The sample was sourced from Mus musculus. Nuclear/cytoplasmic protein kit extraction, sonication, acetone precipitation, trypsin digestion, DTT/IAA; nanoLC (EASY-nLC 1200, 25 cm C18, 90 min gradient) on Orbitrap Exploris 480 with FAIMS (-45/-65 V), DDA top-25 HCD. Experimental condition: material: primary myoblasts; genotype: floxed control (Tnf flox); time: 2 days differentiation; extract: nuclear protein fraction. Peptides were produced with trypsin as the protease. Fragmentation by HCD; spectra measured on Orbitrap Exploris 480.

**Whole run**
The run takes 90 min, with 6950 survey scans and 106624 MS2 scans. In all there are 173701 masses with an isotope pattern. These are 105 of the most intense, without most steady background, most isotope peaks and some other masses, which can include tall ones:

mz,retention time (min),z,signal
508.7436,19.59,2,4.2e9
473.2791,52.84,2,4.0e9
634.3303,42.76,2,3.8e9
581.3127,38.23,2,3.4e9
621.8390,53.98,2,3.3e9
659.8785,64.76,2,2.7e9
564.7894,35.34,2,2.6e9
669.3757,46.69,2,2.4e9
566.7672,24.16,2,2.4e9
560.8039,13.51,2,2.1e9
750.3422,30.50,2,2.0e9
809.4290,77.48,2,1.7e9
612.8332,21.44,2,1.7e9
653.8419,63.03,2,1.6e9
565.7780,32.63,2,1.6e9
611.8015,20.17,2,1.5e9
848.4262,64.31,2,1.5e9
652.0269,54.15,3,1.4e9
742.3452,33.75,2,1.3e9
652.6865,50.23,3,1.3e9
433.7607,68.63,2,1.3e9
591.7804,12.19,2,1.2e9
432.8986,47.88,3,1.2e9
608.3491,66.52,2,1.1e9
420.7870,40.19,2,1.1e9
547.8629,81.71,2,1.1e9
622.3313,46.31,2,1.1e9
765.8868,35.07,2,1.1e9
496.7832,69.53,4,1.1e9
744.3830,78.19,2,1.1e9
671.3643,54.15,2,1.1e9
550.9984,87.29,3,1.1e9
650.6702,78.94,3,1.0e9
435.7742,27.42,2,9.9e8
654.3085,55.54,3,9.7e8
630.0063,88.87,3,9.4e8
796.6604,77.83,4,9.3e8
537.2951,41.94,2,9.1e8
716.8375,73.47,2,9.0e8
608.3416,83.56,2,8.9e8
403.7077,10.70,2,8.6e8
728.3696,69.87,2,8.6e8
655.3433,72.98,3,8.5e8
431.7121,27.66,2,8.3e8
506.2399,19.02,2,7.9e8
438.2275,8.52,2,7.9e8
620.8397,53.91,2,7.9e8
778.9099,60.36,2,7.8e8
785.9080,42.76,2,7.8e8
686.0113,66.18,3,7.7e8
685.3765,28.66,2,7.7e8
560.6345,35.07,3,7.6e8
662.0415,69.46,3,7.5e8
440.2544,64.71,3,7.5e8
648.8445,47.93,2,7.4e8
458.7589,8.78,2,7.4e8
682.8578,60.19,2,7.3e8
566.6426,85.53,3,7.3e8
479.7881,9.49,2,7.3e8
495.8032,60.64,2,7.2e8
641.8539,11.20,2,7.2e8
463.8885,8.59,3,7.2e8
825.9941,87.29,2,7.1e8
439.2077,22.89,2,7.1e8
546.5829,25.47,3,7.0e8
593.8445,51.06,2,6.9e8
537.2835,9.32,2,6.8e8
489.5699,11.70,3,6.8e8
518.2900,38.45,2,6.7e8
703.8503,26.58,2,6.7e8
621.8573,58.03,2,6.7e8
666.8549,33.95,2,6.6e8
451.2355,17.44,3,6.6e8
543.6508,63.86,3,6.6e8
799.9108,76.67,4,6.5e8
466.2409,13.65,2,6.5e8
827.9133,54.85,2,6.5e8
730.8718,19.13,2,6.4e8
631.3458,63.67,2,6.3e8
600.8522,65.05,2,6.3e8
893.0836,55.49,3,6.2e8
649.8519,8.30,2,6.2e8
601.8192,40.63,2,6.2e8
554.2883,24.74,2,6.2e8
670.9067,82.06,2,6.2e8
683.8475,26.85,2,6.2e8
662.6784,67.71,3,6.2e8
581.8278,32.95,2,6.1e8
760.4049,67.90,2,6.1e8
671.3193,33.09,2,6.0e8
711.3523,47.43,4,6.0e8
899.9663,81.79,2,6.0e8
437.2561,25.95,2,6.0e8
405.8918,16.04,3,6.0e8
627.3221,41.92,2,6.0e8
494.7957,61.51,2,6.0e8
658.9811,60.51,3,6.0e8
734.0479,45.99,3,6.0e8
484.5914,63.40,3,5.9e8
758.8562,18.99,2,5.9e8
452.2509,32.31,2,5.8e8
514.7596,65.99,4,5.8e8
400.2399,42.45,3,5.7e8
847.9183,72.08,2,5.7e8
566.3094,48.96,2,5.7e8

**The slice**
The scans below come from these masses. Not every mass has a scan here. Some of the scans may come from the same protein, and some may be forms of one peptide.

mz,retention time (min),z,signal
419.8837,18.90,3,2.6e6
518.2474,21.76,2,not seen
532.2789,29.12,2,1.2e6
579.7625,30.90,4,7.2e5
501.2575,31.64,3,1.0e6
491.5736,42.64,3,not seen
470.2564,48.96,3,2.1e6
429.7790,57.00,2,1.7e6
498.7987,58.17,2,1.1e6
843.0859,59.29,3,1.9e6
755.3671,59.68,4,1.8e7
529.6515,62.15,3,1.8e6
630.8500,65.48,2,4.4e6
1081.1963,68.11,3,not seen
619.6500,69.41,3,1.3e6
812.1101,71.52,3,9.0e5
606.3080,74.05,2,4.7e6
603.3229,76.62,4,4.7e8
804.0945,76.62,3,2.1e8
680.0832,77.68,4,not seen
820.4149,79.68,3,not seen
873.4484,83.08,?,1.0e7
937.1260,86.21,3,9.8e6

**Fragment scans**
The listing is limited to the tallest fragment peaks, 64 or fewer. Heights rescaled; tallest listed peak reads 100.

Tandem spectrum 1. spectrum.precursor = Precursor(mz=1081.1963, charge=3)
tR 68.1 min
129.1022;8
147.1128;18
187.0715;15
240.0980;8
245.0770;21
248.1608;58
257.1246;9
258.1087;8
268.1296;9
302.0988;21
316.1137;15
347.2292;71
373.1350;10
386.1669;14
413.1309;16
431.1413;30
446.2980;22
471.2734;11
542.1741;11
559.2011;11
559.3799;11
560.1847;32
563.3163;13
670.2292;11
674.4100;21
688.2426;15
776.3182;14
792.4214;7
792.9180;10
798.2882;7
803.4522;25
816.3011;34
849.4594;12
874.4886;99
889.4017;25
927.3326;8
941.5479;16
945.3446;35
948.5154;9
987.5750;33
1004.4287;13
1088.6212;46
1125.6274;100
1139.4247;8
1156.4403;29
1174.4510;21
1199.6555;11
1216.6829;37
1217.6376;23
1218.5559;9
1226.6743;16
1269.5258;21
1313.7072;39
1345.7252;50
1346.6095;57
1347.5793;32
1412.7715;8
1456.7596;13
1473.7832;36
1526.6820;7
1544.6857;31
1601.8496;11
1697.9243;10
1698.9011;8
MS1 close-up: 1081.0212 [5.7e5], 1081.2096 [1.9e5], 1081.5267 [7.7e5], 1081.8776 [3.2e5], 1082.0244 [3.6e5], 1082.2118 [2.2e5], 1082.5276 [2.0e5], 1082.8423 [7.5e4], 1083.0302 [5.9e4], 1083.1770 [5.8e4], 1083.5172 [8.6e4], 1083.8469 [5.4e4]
Explained peaks:
471.27 y9++
563.32 y11++
776.32 b7
792.42 y16-NH3++
792.92 y16-NH3++ isotope
849.46 y17++
889.40 b8
941.55 y9
948.52 y19++
1004.43 b9
1125.63 y11
1226.67 y12
1313.71 y13
1412.77 y14
1526.68 b15-H2O
1544.69 b15
1697.92 y17
Proposed sequence: RDTSSNDIN[+0.9840]GGVEPTPSTVSTPSPSADLLGLR [high]
From: AP-2 complex subunit alpha-1 (Ap2a1, P17426)

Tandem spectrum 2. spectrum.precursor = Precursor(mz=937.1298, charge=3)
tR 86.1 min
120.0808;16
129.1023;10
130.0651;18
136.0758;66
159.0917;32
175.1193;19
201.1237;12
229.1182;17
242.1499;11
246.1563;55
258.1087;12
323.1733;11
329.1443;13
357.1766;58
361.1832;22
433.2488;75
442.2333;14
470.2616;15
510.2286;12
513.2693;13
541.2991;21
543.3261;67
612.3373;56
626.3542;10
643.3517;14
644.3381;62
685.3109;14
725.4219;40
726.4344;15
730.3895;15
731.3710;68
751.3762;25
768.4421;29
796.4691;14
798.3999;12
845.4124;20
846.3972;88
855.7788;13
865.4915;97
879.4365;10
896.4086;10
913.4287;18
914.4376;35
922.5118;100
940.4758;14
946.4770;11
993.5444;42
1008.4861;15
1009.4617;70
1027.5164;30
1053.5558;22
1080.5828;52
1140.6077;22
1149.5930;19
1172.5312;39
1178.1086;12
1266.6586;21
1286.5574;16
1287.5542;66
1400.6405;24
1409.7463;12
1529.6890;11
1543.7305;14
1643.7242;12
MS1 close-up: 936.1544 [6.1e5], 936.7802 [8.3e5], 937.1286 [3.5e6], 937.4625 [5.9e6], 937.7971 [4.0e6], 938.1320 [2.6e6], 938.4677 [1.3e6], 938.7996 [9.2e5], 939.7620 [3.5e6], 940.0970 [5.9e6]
Explained peaks:
136.08 imm Y
159.09 imm W
175.12 y1
323.17 internal PPQ
433.25 y8++
510.23 b5
543.33 y5
751.38 b7
768.44 y7
865.49 y8
914.44 b8
922.51 y9
993.54 y10
1027.52 b9
1080.58 y11
1140.61 b10
1266.66 y12
1543.73 b13
Proposed sequence: GHSDILQYLLNC[+57.0215]EWSAGPPQPGTLR [very high]
From: Protein TANC1 (Tanc1, Q0VGY8)
Likely co-fragmented peptide: VEQIAAIAQELNELDYYDSPSVNAR (3+, m/z 936.80): b2 229.12, y2 246.16, b3 357.18, b4 470.26, b5 541.30, b6 612.34, y6 643.35, b7 725.42, y7 730.39, y8 845.41, b10 1053.56

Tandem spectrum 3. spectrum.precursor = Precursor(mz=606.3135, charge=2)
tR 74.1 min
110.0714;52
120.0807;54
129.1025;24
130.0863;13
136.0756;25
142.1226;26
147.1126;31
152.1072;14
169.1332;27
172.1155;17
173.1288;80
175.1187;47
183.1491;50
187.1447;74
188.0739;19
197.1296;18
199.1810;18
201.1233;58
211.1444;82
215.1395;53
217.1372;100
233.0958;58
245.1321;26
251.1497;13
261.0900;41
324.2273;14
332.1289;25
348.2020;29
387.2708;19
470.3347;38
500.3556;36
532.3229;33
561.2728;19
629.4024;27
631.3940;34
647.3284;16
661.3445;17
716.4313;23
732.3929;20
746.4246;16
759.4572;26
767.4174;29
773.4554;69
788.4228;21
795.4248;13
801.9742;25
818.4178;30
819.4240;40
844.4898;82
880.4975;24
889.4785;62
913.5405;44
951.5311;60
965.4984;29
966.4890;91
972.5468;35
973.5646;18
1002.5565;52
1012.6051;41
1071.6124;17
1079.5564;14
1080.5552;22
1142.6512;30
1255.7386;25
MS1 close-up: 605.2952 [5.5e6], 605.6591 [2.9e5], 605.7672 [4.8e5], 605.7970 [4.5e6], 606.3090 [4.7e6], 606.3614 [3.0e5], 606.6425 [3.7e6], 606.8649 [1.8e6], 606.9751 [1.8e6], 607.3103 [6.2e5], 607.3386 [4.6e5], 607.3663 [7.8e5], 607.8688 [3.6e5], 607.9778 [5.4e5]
Explained peaks:
120.08 imm F
129.10 y1-H2O
130.09 y1-NH3
147.11 y1
233.10 a2
261.09 b2
332.13 b3
767.42 y6
880.50 y7
951.53 y8
1080.56 y9
Proposed sequence: MEALSC[+57.0215]FLIK [very high]
From: Protein TANC1 (Tanc1, Q0VGY8)

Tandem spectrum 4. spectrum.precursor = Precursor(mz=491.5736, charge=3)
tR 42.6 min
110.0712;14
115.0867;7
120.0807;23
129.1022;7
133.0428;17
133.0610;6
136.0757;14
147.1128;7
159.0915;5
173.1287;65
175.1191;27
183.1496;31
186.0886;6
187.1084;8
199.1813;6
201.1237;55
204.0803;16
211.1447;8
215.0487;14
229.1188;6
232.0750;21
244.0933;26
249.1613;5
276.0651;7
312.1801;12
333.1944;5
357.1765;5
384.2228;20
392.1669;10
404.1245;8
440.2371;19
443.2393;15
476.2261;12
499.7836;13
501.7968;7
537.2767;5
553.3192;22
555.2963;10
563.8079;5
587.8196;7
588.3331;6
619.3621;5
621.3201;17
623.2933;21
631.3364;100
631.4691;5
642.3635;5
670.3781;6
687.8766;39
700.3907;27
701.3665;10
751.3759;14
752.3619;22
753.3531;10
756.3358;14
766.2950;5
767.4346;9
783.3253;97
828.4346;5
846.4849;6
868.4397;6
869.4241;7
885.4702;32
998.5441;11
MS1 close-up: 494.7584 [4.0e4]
Explained peaks:
110.07 imm H
120.08 imm F
133.04 imm C(cam)
175.12 y1
204.08 a2
232.08 b2
312.18 y2
357.18 internal N[+0.9840]QL
404.12 internal C[+57.0215]N[+0.9840]Q
440.24 y3
443.24 y7++
499.78 y8++
553.32 y4
555.30 y9-NH3++
563.81 y9++
621.32 y10++
700.39 y5
828.43 y6
868.44 y7-NH3
885.47 y7
998.54 y8
Proposed sequence: AC[+57.0215]N[+0.9840]QLGQFLQHR [very high]
From: AP-2 complex subunit alpha-1 (Ap2a1, P17426) (or a close relative)

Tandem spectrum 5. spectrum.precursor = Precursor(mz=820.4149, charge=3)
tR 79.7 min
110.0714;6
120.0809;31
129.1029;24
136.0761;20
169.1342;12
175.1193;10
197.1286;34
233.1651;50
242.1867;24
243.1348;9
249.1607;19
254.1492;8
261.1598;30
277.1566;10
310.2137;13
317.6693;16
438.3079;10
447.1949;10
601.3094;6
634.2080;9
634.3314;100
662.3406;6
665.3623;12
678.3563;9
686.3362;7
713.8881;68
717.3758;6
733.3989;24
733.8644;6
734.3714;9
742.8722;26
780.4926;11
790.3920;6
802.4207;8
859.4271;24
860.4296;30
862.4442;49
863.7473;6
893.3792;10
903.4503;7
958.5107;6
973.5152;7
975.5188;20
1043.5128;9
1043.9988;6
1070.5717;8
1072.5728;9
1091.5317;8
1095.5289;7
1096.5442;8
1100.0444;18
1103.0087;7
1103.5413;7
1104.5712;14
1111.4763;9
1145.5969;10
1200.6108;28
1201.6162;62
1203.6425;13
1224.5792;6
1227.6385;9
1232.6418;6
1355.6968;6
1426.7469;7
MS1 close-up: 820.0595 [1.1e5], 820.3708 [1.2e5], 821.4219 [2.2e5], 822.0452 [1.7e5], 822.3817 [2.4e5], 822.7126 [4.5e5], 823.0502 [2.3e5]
Explained peaks:
110.07 imm H
120.08 imm F
136.08 imm Y
169.13 internal VP-CO
175.12 y1
197.13 internal VP
233.17 a2
243.13 internal EL
261.16 b2
317.67 y5++
634.33 y5
733.40 y6
733.86 b12-H2O++
734.37 b12-H2O++ isotope
742.87 b12++
790.39 b13-H2O++
862.44 y7
958.51 y8-NH3
975.52 y8
1043.51 y17++
1091.53 y18-NH3++
1100.04 y18++
1104.57 y9
1227.64 b10
1232.64 y10
1355.70 b11
Proposed sequence: FILTQLHQDMQELEVPQAYR [high]
From: PAN2-PAN3 deadenylation complex catalytic subunit Pan2 (Pan2, Q8BGF7)

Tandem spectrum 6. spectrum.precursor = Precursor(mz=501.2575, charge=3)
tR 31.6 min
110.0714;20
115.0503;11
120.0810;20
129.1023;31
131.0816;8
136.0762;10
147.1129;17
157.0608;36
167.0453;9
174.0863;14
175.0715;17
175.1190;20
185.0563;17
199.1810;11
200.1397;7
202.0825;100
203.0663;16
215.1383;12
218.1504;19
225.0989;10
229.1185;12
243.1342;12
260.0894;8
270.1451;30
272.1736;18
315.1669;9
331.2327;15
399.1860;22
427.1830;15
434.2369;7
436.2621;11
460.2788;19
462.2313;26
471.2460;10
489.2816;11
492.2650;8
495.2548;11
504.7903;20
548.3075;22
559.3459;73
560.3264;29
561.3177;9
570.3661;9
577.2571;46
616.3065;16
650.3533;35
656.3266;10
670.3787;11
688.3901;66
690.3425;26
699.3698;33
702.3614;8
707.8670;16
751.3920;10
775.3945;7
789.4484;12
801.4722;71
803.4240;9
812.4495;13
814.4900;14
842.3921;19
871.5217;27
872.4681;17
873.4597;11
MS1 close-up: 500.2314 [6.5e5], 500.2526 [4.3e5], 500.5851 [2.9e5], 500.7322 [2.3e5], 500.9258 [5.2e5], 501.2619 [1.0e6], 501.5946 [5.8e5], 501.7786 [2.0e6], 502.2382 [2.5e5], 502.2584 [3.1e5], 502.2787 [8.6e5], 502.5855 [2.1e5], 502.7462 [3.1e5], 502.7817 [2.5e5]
Explained peaks:
110.07 imm H
120.08 imm F
175.07 a2
175.12 y1
185.06 b2-H2O
203.07 b2
260.09 b3
272.17 y2
436.26 y8++
495.25 p-H2O+++
504.79 y9++
548.31 y10++
570.37 y5
650.35 y12++
707.87 y13++
814.49 y7
871.52 y8
Proposed sequence: SDGFSHGPFGLKPR [very high]
From: Leucine-rich repeat and calponin homology domain-containing protein 2 (Lrch2, Q3UMG5)
Likely co-fragmented peptide: KIAEQELLDASER (3+, m/z 501.27): y4 462.23, y5 577.26, y6 690.34, b6 699.37, y7 803.42, b7 812.45

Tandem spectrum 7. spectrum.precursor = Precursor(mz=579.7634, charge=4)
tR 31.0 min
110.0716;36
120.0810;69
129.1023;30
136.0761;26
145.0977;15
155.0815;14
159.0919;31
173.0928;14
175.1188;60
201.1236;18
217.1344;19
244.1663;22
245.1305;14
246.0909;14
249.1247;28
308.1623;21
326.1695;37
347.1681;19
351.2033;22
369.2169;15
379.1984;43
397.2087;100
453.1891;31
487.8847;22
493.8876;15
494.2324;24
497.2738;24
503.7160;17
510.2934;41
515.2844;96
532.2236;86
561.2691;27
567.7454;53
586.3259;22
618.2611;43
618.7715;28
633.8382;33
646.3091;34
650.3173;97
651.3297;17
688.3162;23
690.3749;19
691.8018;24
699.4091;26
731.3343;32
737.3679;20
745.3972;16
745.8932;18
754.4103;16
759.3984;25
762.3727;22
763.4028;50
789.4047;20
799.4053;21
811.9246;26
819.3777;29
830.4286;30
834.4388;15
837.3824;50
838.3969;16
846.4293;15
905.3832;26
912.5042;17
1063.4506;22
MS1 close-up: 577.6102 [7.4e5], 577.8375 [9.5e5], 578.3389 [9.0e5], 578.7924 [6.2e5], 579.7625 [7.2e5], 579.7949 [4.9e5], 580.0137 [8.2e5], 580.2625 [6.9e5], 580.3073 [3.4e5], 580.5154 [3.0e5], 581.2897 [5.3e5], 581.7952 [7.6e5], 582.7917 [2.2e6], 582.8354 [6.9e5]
Explained peaks:
110.07 imm H
120.08 imm F
175.12 y1
347.17 y3
453.19 y8++
493.89 y14+++
494.23 y4
503.72 y9++
532.22 y10++
567.75 y11++
618.26 y12++
688.32 y6
691.80 y13++
731.33 y14-H2O++
819.38 b8-H2O
837.38 b8
905.38 y8
1063.45 y10
Proposed sequence: NQHLEGTGPFTAGTGC[+57.0215]GHFGDR [very high]
From: Protein TANC1 (Tanc1, Q0VGY8)

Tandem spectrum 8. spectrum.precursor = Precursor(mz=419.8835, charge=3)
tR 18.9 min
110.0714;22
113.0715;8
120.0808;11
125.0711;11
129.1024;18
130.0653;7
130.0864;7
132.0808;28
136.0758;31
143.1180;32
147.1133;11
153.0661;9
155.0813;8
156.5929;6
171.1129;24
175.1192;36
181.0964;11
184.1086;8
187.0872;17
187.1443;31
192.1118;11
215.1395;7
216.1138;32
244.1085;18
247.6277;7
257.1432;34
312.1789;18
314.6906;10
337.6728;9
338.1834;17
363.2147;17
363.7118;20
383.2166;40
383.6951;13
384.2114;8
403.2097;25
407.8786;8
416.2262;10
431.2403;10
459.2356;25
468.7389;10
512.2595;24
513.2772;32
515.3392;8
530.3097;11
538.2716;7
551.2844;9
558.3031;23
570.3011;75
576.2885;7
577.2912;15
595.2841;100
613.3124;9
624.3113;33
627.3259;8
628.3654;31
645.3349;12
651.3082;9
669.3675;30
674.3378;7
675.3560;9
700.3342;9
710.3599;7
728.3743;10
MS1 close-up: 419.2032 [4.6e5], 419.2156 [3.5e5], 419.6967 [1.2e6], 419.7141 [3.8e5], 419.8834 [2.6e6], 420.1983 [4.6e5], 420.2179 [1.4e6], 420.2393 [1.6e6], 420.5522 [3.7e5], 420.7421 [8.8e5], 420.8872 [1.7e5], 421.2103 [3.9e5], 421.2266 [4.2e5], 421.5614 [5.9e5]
Explained peaks:
110.07 imm H
156.59 y2++
175.12 y1
181.10 a2
192.11 y3++
247.63 y4-H2O++
312.18 y2
383.22 y3
431.24 a4
459.24 b4
468.74 y8++
512.26 y4
530.31 a5
558.30 b5
613.31 y5
627.33 b6-H2O
645.33 b6
700.33 y6
728.37 b7-H2O
Proposed sequence: [-17.0265]-QPLHVSTEAHR [very high]
From: Protein TANC1 (Tanc1, Q0VGY8)
Likely co-fragmented peptide: GLVGPPGSR (2+, m/z 420.24): b2 171.11, y4 416.23, y5 513.28, y6 570.30, y7 669.37

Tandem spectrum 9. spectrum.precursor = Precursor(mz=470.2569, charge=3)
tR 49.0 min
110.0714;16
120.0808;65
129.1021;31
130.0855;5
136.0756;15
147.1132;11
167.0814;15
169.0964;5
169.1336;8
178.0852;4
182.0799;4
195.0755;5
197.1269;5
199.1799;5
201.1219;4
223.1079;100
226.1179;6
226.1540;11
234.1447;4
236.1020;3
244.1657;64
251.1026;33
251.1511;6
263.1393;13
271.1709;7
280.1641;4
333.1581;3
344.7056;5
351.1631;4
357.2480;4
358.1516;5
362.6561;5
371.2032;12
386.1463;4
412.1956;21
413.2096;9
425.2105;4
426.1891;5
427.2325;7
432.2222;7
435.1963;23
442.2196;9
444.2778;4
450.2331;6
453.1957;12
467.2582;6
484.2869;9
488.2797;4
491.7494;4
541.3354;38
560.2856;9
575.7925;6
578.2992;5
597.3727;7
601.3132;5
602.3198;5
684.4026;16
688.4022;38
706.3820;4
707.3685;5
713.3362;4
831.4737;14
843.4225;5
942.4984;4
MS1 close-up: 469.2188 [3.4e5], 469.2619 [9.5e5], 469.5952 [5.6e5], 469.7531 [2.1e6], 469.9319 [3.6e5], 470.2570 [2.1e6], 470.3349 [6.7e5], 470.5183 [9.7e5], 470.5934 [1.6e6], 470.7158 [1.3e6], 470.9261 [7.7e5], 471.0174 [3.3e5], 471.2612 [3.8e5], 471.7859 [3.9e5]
Explained peaks:
110.07 imm H
120.08 imm F
129.10 y1-H2O
130.09 y1-NH3
147.11 y1
226.12 a3
234.14 y2
236.10 b3-H2O
333.16 b4-H2O
351.16 b4
371.20 y3
432.22 b5-H2O
450.23 b5
467.26 y4-NH3
484.29 y4
560.29 b6-H2O
578.30 b6
597.37 y5
684.40 y6
831.47 y7
942.50 y8-NH3
Proposed sequence: S[-18.0106]SPPVQFSLLHSK [low]; SS[-18.0106]PPVQFSLLHSK [low]
From: AP-2 complex subunit alpha-1 (Ap2a1, P17426)

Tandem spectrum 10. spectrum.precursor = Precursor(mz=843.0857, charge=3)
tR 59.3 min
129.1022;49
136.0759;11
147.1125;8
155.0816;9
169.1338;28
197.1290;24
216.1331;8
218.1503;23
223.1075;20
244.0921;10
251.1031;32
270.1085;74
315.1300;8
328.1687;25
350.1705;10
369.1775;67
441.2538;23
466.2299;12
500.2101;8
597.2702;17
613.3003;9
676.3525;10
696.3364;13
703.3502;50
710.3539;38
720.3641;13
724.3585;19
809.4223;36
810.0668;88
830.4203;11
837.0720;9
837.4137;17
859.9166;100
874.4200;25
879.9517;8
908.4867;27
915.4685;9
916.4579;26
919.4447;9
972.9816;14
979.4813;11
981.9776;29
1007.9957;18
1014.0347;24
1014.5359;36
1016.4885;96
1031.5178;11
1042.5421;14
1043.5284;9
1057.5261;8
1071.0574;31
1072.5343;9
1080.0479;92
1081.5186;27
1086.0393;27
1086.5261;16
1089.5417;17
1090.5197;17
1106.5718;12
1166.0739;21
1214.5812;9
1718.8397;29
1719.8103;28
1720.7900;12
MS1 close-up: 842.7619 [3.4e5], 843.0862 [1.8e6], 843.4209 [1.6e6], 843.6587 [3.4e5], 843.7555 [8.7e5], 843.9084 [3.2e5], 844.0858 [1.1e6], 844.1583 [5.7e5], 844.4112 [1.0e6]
Explained peaks:
129.10 y1-H2O
147.11 y1
155.08 internal PG
169.13 a2
197.13 b2
216.13 internal SK
218.15 y2
244.09 internal GEG
270.11 internal PGD
328.17 internal PVM
369.18 b4
441.25 internal PVMI
466.23 b5
597.27 internal PGDPVM
696.34 b7
809.42 b8
810.07 y24+++
837.07 p-H2O+++
837.41 p-NH3+++
859.92 y17++
916.46 y18++
919.44 y9
972.98 y19-H2O++
981.98 y19++
1016.49 y10
1031.52 y20++
1080.05 y21++
1166.07 y23++
1214.58 y24++
1718.84 y17
Proposed sequence: VPGDPVMIPFGEGSKPSEPSATEAK [very high]
From: Protein TANC1 (Tanc1, Q0VGY8)

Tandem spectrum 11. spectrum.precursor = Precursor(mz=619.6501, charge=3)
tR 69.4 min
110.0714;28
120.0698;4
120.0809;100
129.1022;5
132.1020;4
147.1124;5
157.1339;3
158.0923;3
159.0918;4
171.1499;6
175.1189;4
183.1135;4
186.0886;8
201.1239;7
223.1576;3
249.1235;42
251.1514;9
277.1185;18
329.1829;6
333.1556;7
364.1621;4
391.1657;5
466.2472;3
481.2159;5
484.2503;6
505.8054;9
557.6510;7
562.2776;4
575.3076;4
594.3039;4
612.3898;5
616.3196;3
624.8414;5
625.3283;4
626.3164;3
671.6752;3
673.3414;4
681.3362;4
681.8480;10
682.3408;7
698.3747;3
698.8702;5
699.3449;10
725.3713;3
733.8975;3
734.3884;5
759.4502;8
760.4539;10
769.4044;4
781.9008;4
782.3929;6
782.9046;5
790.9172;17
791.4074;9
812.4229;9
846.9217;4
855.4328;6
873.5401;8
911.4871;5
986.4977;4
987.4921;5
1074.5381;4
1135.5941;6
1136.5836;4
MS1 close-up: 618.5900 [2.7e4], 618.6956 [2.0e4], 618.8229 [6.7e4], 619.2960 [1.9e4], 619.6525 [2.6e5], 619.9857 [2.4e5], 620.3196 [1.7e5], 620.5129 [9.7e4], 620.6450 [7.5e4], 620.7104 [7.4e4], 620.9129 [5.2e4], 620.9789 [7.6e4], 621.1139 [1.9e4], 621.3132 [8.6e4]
Explained peaks:
110.07 imm H
120.08 imm F
132.10 y1
158.09 internal NA-CO
186.09 internal NA
201.12 y2-H2O
249.12 a2
277.12 b2
329.18 y3-H2O
333.16 internal NAF
391.17 b3
466.25 y4-H2O
481.22 internal SQHQ
484.25 y4
594.30 y5-H2O
616.32 y11-NH3++
624.84 y11++
681.34 y6-H2O
698.37 y12++
698.87 y12++ isotope
699.34 y6
725.37 y13-NH3++
733.90 y13++
781.90 y14-H2O++
782.39 y14-NH3++
790.92 y14++
812.42 y7
846.92 y15-NH3++
855.43 y15++
911.49 y8
1135.59 y10
Proposed sequence: FENAFLSHVISQHQSL [very high]
From: ATP synthase F(1) complex subunit alpha, mitochondrial (Atp5f1a, Q03265)

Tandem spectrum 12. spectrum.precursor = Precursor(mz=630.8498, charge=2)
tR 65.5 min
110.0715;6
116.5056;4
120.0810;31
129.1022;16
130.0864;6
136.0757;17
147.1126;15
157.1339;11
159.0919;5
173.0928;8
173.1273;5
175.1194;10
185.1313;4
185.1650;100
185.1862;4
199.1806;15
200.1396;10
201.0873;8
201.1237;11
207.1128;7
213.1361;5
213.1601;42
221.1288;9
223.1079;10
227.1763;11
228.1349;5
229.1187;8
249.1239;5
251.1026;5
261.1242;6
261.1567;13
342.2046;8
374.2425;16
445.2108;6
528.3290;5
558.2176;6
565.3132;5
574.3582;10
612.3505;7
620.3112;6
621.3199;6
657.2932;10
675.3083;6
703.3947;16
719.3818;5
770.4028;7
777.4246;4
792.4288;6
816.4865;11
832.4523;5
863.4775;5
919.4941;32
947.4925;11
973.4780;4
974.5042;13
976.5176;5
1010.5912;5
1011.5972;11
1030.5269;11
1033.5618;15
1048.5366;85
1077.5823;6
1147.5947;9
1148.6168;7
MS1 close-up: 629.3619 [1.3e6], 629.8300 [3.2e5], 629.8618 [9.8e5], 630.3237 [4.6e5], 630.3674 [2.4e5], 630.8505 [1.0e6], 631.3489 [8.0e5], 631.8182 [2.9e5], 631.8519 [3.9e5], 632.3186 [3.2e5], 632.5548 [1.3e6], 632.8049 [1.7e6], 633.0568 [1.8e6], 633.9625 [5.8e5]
Explained peaks:
129.10 y1-H2O
130.09 y1-NH3
147.11 y1
173.13 internal TV-CO
185.17 a2
200.14 internal LN-CO
201.12 internal TV
213.16 b2
228.13 internal LN
229.12 internal VE
261.16 y2
342.20 b3
374.24 y3
445.21 b4
574.36 y5
703.39 y6
816.49 y7
919.49 y8
1030.53 y9-H2O
1048.54 y9
1147.59 y10
Proposed sequence: LVECLETVLNK [very high]
From: AP-2 complex subunit alpha-1 (Ap2a1, P17426)

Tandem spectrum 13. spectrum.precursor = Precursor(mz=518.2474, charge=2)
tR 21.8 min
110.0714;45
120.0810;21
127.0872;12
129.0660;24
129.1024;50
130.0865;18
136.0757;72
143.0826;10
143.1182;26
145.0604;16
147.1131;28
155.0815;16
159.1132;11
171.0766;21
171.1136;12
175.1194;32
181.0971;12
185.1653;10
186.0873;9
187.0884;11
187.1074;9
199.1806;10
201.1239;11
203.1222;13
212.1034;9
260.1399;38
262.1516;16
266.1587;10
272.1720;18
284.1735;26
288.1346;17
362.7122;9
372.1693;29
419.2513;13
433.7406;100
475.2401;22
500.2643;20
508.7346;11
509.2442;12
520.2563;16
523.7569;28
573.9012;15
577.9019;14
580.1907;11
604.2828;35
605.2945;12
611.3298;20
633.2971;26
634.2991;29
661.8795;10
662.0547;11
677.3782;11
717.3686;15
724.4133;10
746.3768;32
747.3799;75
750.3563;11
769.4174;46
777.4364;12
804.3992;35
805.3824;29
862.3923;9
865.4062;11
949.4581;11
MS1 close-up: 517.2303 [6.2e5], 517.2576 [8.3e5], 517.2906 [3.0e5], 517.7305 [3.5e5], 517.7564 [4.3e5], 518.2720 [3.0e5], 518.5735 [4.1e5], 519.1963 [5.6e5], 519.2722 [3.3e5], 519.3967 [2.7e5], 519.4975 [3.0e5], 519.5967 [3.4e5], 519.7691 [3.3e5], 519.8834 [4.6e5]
Explained peaks:
145.06 b2
175.12 y1
475.24 y3
509.24 p-H2O++
604.28 y4
717.37 y5
804.40 y6
Proposed sequence: SGSSLEWNR [high]
From: Protein TANC1 (Tanc1, Q0VGY8)

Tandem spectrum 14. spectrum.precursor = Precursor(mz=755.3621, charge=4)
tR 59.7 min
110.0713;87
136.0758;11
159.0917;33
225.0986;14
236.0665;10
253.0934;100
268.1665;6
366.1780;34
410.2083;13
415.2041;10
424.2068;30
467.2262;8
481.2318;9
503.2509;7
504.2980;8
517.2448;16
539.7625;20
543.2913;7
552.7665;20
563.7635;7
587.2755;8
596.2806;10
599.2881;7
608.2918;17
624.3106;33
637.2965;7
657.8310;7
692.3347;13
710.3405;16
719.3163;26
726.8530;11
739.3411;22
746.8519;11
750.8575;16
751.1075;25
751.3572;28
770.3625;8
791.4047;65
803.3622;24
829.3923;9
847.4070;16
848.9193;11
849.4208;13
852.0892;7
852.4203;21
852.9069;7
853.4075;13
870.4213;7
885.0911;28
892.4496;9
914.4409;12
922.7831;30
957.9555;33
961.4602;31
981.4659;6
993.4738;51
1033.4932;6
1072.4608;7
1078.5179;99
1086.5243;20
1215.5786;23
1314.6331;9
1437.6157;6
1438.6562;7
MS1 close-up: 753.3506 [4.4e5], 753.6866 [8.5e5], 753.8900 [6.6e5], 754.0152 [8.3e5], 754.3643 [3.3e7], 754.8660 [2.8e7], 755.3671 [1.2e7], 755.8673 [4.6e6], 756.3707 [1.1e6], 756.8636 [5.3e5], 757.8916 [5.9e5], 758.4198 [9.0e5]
Explained peaks:
110.07 imm H
136.08 imm Y
159.09 imm W
225.10 a2
253.09 b2
268.17 internal PAV
366.18 b3
415.20 b8-H2O++
424.21 b8++
467.23 b4
517.24 b9++
539.76 y10++
552.77 b10++
587.28 b11-H2O++
596.28 b11++
599.29 y11-H2O++
608.29 y11++
624.31 y6
657.83 y12++
692.33 b7-H2O
710.34 b7
719.32 b13++
739.34 y7
750.86 p-H2O++++
751.11 p-NH3++++
751.36 p-NH3++++ isotope
770.36 y21+++
791.40 y15++
803.36 b15++
829.39 b8-H2O
847.41 b8
848.92 y16++
849.42 y16++ isotope
852.42 y8
885.09 y25+++
914.44 y17++
922.78 y26+++
957.96 y18++
981.47 y9
993.47 y19++
1033.49 b9
1078.52 y10
1086.52 y20++
1215.58 y11
1314.63 y12
1437.62 b13
Proposed sequence: DHLTAATHWASMDPAVVHPELN[+0.9840]GAAYSR [very high]
From: C-terminal-binding protein 1 (Ctbp1, O88712)

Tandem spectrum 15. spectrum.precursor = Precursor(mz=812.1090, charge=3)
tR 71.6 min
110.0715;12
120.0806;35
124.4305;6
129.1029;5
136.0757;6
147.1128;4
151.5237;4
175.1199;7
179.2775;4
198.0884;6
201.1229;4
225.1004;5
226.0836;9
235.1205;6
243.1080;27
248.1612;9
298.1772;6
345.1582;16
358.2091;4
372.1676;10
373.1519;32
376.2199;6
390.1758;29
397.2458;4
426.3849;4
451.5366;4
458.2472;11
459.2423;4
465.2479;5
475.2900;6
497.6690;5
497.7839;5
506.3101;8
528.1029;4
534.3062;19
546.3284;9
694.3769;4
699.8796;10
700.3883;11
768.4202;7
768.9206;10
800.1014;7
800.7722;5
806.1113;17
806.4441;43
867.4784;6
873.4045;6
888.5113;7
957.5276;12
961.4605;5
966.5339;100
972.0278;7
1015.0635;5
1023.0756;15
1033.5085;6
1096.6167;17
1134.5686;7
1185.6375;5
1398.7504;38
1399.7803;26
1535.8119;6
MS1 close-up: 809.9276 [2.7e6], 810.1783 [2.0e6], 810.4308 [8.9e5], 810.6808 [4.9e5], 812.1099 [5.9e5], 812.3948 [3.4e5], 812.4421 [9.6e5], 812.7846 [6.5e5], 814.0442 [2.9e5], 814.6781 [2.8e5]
Explained peaks:
110.07 imm H
120.08 imm F
129.10 y1-H2O
147.11 y1
201.12 internal TV
225.10 b2-H2O
226.08 b2-NH3
235.12 internal HP
243.11 b2
248.16 y2
298.18 internal PTV
358.21 y3-H2O
372.17 b3-H2O
373.15 b3-NH3
376.22 y3
390.18 b3
397.25 internal PTVV
475.29 y4
534.31 internal PTVVH
546.33 y5
699.88 y13++
768.42 y14++
768.92 y14++ isotope
806.11 p-H2O+++
806.44 p-NH3+++
867.48 y16++
888.51 y8
957.53 y18-H2O++
966.53 y18++
1023.08 y19++
1096.62 y20++
1398.75 y13
1535.81 y14
Proposed sequence: QNFLPTVVHPGDLQTQLAVQTK [very high]
From: AP-2 complex subunit alpha-1 (Ap2a1, P17426)

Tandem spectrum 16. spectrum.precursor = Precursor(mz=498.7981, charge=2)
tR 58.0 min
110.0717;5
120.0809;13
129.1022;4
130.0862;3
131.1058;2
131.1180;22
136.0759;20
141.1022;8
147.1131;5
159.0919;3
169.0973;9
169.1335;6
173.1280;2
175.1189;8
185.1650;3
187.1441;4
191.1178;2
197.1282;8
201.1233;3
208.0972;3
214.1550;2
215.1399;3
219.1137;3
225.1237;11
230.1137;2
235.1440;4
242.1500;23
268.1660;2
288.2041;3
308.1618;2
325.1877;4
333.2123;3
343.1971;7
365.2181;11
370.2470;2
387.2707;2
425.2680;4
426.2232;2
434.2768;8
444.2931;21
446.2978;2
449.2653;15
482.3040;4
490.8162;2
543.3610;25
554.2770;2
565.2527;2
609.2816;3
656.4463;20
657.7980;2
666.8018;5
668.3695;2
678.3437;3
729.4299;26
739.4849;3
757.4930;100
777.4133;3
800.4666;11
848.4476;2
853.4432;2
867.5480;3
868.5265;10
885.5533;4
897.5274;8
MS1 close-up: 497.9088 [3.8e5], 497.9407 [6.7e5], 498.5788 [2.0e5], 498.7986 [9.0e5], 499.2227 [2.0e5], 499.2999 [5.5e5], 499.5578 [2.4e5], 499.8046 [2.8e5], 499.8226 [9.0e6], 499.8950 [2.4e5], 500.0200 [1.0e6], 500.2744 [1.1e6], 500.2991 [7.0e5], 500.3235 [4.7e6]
Explained peaks:
129.10 y1-H2O
130.09 y1-NH3
147.11 y1
159.09 imm W
169.13 a2
197.13 b2
215.14 y4-NH3++
268.17 b3
333.21 y3
365.22 b4
446.30 y4
449.27 y8++
729.43 y6
800.47 y7
897.53 y8
Proposed sequence: VPAPWLSVK [very high]
From: AP-2 complex subunit alpha-1 (Ap2a1, P17426) (or a close relative)

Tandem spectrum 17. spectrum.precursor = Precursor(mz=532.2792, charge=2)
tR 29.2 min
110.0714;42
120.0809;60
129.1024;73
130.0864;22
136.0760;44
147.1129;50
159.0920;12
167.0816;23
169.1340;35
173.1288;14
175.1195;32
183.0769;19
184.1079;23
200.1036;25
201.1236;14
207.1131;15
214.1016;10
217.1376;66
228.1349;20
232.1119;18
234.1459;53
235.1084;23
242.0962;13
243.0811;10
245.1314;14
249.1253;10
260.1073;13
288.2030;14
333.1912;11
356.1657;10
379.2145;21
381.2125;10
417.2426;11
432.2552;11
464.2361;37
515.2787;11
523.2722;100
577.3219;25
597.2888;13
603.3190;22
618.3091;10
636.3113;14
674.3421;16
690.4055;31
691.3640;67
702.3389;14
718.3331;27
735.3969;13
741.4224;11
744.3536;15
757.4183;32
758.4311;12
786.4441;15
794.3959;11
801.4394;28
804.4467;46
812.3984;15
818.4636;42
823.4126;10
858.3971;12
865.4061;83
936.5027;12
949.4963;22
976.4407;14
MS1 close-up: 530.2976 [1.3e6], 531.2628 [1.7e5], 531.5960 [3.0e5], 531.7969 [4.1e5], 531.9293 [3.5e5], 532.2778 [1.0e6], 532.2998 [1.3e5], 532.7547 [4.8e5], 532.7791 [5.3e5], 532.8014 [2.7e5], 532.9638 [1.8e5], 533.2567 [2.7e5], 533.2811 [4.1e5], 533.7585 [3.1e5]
Explained peaks:
129.10 y1-H2O
130.09 y1-NH3
147.11 y1
232.11 a2
234.15 y2
242.10 b2-H2O
243.08 b2-NH3
260.11 b2
356.17 b3-NH3
464.24 y4
523.27 p-H2O++
577.32 y5
674.34 y6-NH3
691.36 y6
786.44 y7-H2O
804.45 y7
812.40 b7-H2O
Proposed sequence: QMINLTESK [very high]
From: MORC family CW-type zinc finger protein 3 (Morc3, F7BJB9)
Likely co-fragmented peptide: KHPDASVNFSEFSK (3+, m/z 531.60): y3 381.21, y5 597.29, b6 636.31, y6 744.35, y7 858.40

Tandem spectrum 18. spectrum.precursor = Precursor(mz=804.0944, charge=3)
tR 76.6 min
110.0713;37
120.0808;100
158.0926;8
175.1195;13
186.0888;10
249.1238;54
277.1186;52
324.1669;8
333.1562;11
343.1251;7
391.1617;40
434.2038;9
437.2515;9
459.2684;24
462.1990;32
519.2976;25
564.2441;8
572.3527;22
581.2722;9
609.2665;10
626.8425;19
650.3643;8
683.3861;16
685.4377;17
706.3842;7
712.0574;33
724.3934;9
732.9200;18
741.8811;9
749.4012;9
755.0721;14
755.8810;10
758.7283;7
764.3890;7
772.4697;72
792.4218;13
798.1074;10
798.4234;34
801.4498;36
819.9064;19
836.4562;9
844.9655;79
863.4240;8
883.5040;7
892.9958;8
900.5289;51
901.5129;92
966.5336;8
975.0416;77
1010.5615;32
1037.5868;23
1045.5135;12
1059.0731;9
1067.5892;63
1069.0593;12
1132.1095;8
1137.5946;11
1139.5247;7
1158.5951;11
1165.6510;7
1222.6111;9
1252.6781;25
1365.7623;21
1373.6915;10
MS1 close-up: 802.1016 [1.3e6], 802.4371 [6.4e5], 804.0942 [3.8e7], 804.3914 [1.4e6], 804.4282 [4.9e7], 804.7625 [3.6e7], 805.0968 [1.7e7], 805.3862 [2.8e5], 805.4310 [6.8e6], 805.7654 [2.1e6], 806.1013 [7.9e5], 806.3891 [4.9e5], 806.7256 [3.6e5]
Relative to scan 11, the neutral mass is about 553.33 Da heavier. Shared peaks include that scan's b2 and b3. Shifted by that mass, divided by the ion's charge: scan 11's y1 to 685.44 (y6 here), y4 to 1037.59 (y9 here), y6 to 1252.68 (y11 here), y7 to 1365.76 (y12 here), y11++ to 901.51 (y16++ here).
Explained peaks:
110.07 imm H
120.08 imm F
158.09 y1-NH3
175.12 y1
186.09 internal NA
249.12 a2
277.12 b2
324.17 internal SHV
333.16 internal NAF
391.16 b3
434.20 a4
437.25 internal LSHV
459.27 y4
462.20 b4
519.30 y9++
572.35 y5
581.27 a5
609.27 b5
626.84 y11++
683.39 y12++
685.44 y6
712.06 y19+++
732.92 y13++
755.07 y20+++
755.88 b13++
772.47 y7
798.42 p-NH3+++
801.45 y14++
819.91 b14++
836.46 y15-NH3++
844.97 y15++
863.42 b15++
883.50 y8-NH3
893.00 y16-NH3++
900.53 y8
901.51 y16++
966.53 y17-NH3++
975.04 y17++
1010.56 y18++
1037.59 y9
1045.51 b9
1059.07 y19-NH3++
1067.59 y19++
1132.11 y20++
1158.60 b10
1165.65 y10
1252.68 y11
1365.76 y12
1373.69 b12
Proposed sequence: FENAFLSHVISQHQSLLGNIR [very high]
From: ATP synthase F(1) complex subunit alpha, mitochondrial (Atp5f1a, Q03265)

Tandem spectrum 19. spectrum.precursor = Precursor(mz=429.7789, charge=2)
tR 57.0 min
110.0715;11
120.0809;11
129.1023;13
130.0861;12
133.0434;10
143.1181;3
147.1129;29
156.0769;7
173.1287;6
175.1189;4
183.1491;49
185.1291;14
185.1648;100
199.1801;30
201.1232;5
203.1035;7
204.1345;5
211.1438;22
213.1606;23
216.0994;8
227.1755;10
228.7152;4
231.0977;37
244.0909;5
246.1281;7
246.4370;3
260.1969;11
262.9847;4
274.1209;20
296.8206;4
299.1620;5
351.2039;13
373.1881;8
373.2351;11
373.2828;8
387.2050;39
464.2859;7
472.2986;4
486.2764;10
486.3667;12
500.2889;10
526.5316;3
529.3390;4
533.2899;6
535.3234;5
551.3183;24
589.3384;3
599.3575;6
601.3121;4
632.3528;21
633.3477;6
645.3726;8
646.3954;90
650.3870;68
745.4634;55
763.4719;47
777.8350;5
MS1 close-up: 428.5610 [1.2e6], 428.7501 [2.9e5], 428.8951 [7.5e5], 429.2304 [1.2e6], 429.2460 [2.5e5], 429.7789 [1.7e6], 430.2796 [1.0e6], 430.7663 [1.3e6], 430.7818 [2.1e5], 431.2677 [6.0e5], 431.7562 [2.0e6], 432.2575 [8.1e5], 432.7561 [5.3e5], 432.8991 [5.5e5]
Explained peaks:
129.10 y1-H2O
130.09 y1-NH3
133.04 imm C(cam)
147.11 y1
185.16 a2
213.16 b2
260.20 y2
373.19 b3
373.24 y6++
373.28 y3
387.21 internal C[+57.0215]LL
486.28 b4
486.37 y4
500.29 internal C[+57.0215]LLI
599.36 b5
646.40 y5
745.46 y6
Proposed sequence: LVC[+57.0215]LLIK [very high]
From: Protein TANC1 (Tanc1, Q0VGY8) (or a close relative)

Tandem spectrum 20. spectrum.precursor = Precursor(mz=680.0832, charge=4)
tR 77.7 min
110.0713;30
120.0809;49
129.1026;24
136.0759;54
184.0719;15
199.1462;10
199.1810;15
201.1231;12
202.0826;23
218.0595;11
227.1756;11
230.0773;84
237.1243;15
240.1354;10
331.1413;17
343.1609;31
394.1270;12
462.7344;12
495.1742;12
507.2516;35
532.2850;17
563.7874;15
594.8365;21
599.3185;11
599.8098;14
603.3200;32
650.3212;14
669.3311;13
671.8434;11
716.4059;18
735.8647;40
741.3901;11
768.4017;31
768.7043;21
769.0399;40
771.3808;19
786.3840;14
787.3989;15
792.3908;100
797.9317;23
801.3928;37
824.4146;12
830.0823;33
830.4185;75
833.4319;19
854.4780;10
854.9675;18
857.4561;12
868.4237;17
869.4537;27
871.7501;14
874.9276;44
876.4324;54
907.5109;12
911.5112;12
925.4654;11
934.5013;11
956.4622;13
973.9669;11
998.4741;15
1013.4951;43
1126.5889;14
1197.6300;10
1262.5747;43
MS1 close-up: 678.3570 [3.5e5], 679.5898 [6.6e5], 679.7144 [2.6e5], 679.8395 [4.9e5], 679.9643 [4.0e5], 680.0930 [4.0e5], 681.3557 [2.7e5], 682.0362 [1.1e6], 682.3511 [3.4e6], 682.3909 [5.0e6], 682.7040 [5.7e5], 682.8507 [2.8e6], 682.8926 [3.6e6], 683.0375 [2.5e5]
Explained peaks:
110.07 imm H
120.08 imm F
202.08 a2
230.08 b2
343.16 b3
507.25 y9++
532.29 y5
563.79 y10++
599.32 y11++
603.32 y6
716.41 y7
735.86 y13++
768.70 y20+++
769.04 y20+++ isotope
771.38 b7
792.39 y21+++
801.39 y14++
830.08 y22+++
830.42 y22+++ isotope
868.42 b8
874.93 y15++
876.43 y8
925.47 y16++
973.97 y17++
1013.50 y9
1126.59 y10
1197.63 y11
Proposed sequence: NDLASRNPTFMC[+57.0215]LALHC[+57.0215]IANVGSR [very high]
From: AP-2 complex subunit alpha-1 (Ap2a1, P17426)

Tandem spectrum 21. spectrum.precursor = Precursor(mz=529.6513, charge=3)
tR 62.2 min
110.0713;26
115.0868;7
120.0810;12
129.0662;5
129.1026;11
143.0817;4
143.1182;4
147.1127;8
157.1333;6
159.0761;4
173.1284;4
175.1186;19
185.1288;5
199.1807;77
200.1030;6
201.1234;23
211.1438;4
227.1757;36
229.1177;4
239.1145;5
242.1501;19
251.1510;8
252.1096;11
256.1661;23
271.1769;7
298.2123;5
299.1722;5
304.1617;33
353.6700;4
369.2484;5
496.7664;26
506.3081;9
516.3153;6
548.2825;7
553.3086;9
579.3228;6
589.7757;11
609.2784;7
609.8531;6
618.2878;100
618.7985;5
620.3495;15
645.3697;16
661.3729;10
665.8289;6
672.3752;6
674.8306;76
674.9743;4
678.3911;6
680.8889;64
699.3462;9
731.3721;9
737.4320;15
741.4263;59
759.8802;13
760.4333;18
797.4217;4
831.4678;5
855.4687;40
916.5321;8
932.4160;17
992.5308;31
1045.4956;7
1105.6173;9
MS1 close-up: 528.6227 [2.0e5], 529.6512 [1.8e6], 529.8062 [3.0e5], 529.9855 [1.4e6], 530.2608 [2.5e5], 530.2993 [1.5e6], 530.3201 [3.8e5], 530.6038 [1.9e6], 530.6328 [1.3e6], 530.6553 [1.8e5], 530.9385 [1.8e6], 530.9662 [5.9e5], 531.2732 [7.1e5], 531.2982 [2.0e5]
Explained peaks:
110.07 imm H
115.09 internal AA-CO
143.08 internal AA
157.13 internal LA-CO
175.12 y1
185.13 internal LA
199.18 a2
201.12 internal VE-CO
227.18 b2
229.12 internal VE
242.15 internal QL
251.15 internal LH
252.11 internal HN
256.17 internal LAA
298.21 b3
304.16 y2
369.25 b4
496.77 y8++
516.32 y4
553.31 y9++
609.85 y10++
645.37 y11++
672.38 y12-NH3++
680.89 y12++
737.43 y13++
741.43 y6
855.47 y7
992.53 y8
1105.62 y9
Proposed sequence: LLAALLHNPQLVER [very high]
From: Ncbp2 antisense 2 (head to head) (Ncbp2as2, A0A0J9YTR2)

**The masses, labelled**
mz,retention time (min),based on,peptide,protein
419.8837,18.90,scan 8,[-17.0265]-QPLHVSTEAHR,Tanc1
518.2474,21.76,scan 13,SGSSLEWNR,Tanc1
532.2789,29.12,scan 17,QMINLTESK,Morc3
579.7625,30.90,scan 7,NQHLEGTGPFTAGTGC[+57.0215]GHFGDR,Tanc1
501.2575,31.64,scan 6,SDGFSHGPFGLKPR,Lrch2
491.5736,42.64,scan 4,AC[+57.0215]N[+0.9840]QLGQFLQHR,Ap2a1 (or a close relative)
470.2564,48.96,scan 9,S[-18.0106]SPPVQFSLLHSK (site uncertain),Ap2a1
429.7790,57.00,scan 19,LVC[+57.0215]LLIK,Tanc1 (or a close relative)
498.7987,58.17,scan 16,VPAPWLSVK,Ap2a1 (or a close relative)
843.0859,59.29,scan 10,VPGDPVMIPFGEGSKPSEPSATEAK,Tanc1
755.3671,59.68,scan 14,DHLTAATHWASMDPAVVHPELN[+0.9840]GAAYSR,Ctbp1
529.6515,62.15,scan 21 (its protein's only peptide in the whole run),LLAALLHNPQLVER,Ncbp2as2 (rests on one peptide)
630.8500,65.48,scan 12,LVECLETVLNK,Ap2a1
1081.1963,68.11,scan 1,RDTSSNDIN[+0.9840]GGVEPTPSTVSTPSPSADLLGLR,Ap2a1
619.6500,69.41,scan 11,FENAFLSHVISQHQSL,Atp5f1a
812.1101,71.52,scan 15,QNFLPTVVHPGDLQTQLAVQTK,Ap2a1
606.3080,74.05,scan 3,MEALSC[+57.0215]FLIK,Tanc1
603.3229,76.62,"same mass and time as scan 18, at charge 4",FENAFLSHVISQHQSLLGNIR,Atp5f1a
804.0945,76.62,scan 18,FENAFLSHVISQHQSLLGNIR,Atp5f1a
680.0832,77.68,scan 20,NDLASRNPTFMC[+57.0215]LALHC[+57.0215]IANVGSR,Ap2a1
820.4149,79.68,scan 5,FILTQLHQDMQELEVPQAYR,Pan2
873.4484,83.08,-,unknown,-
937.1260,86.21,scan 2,GHSDILQYLLNC[+57.0215]EWSAGPPQPGTLR,Tanc1

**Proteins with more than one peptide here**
- Scans 1, 4, 9, 12, 15, 16 and 20: 7 peptides of AP-2 complex subunit alpha-1 (Ap2a1, P17426). These scans cover residues 118-141, 252-260, 280-290, 330-341, 517-529, 633-664 and 789-810 of its 977 residues. 2 of the peptides could also come from a close relative.
- Scans 2, 3, 7, 8, 10, 13 and 19: 7 peptides of Protein TANC1 (Tanc1, Q0VGY8). These scans cover residues 97-121, 237-245, 792-801, 980-986, 1009-1033, 1576-1597 and 1829-1839 of its 1856 residues. 1 of the peptides could also come from a close relative.
- Scans 11 and 18: 2 peptides of ATP synthase F(1) complex subunit alpha, mitochondrial (Atp5f1a, Q03265). These scans cover residues 507-527 of its 553 residues.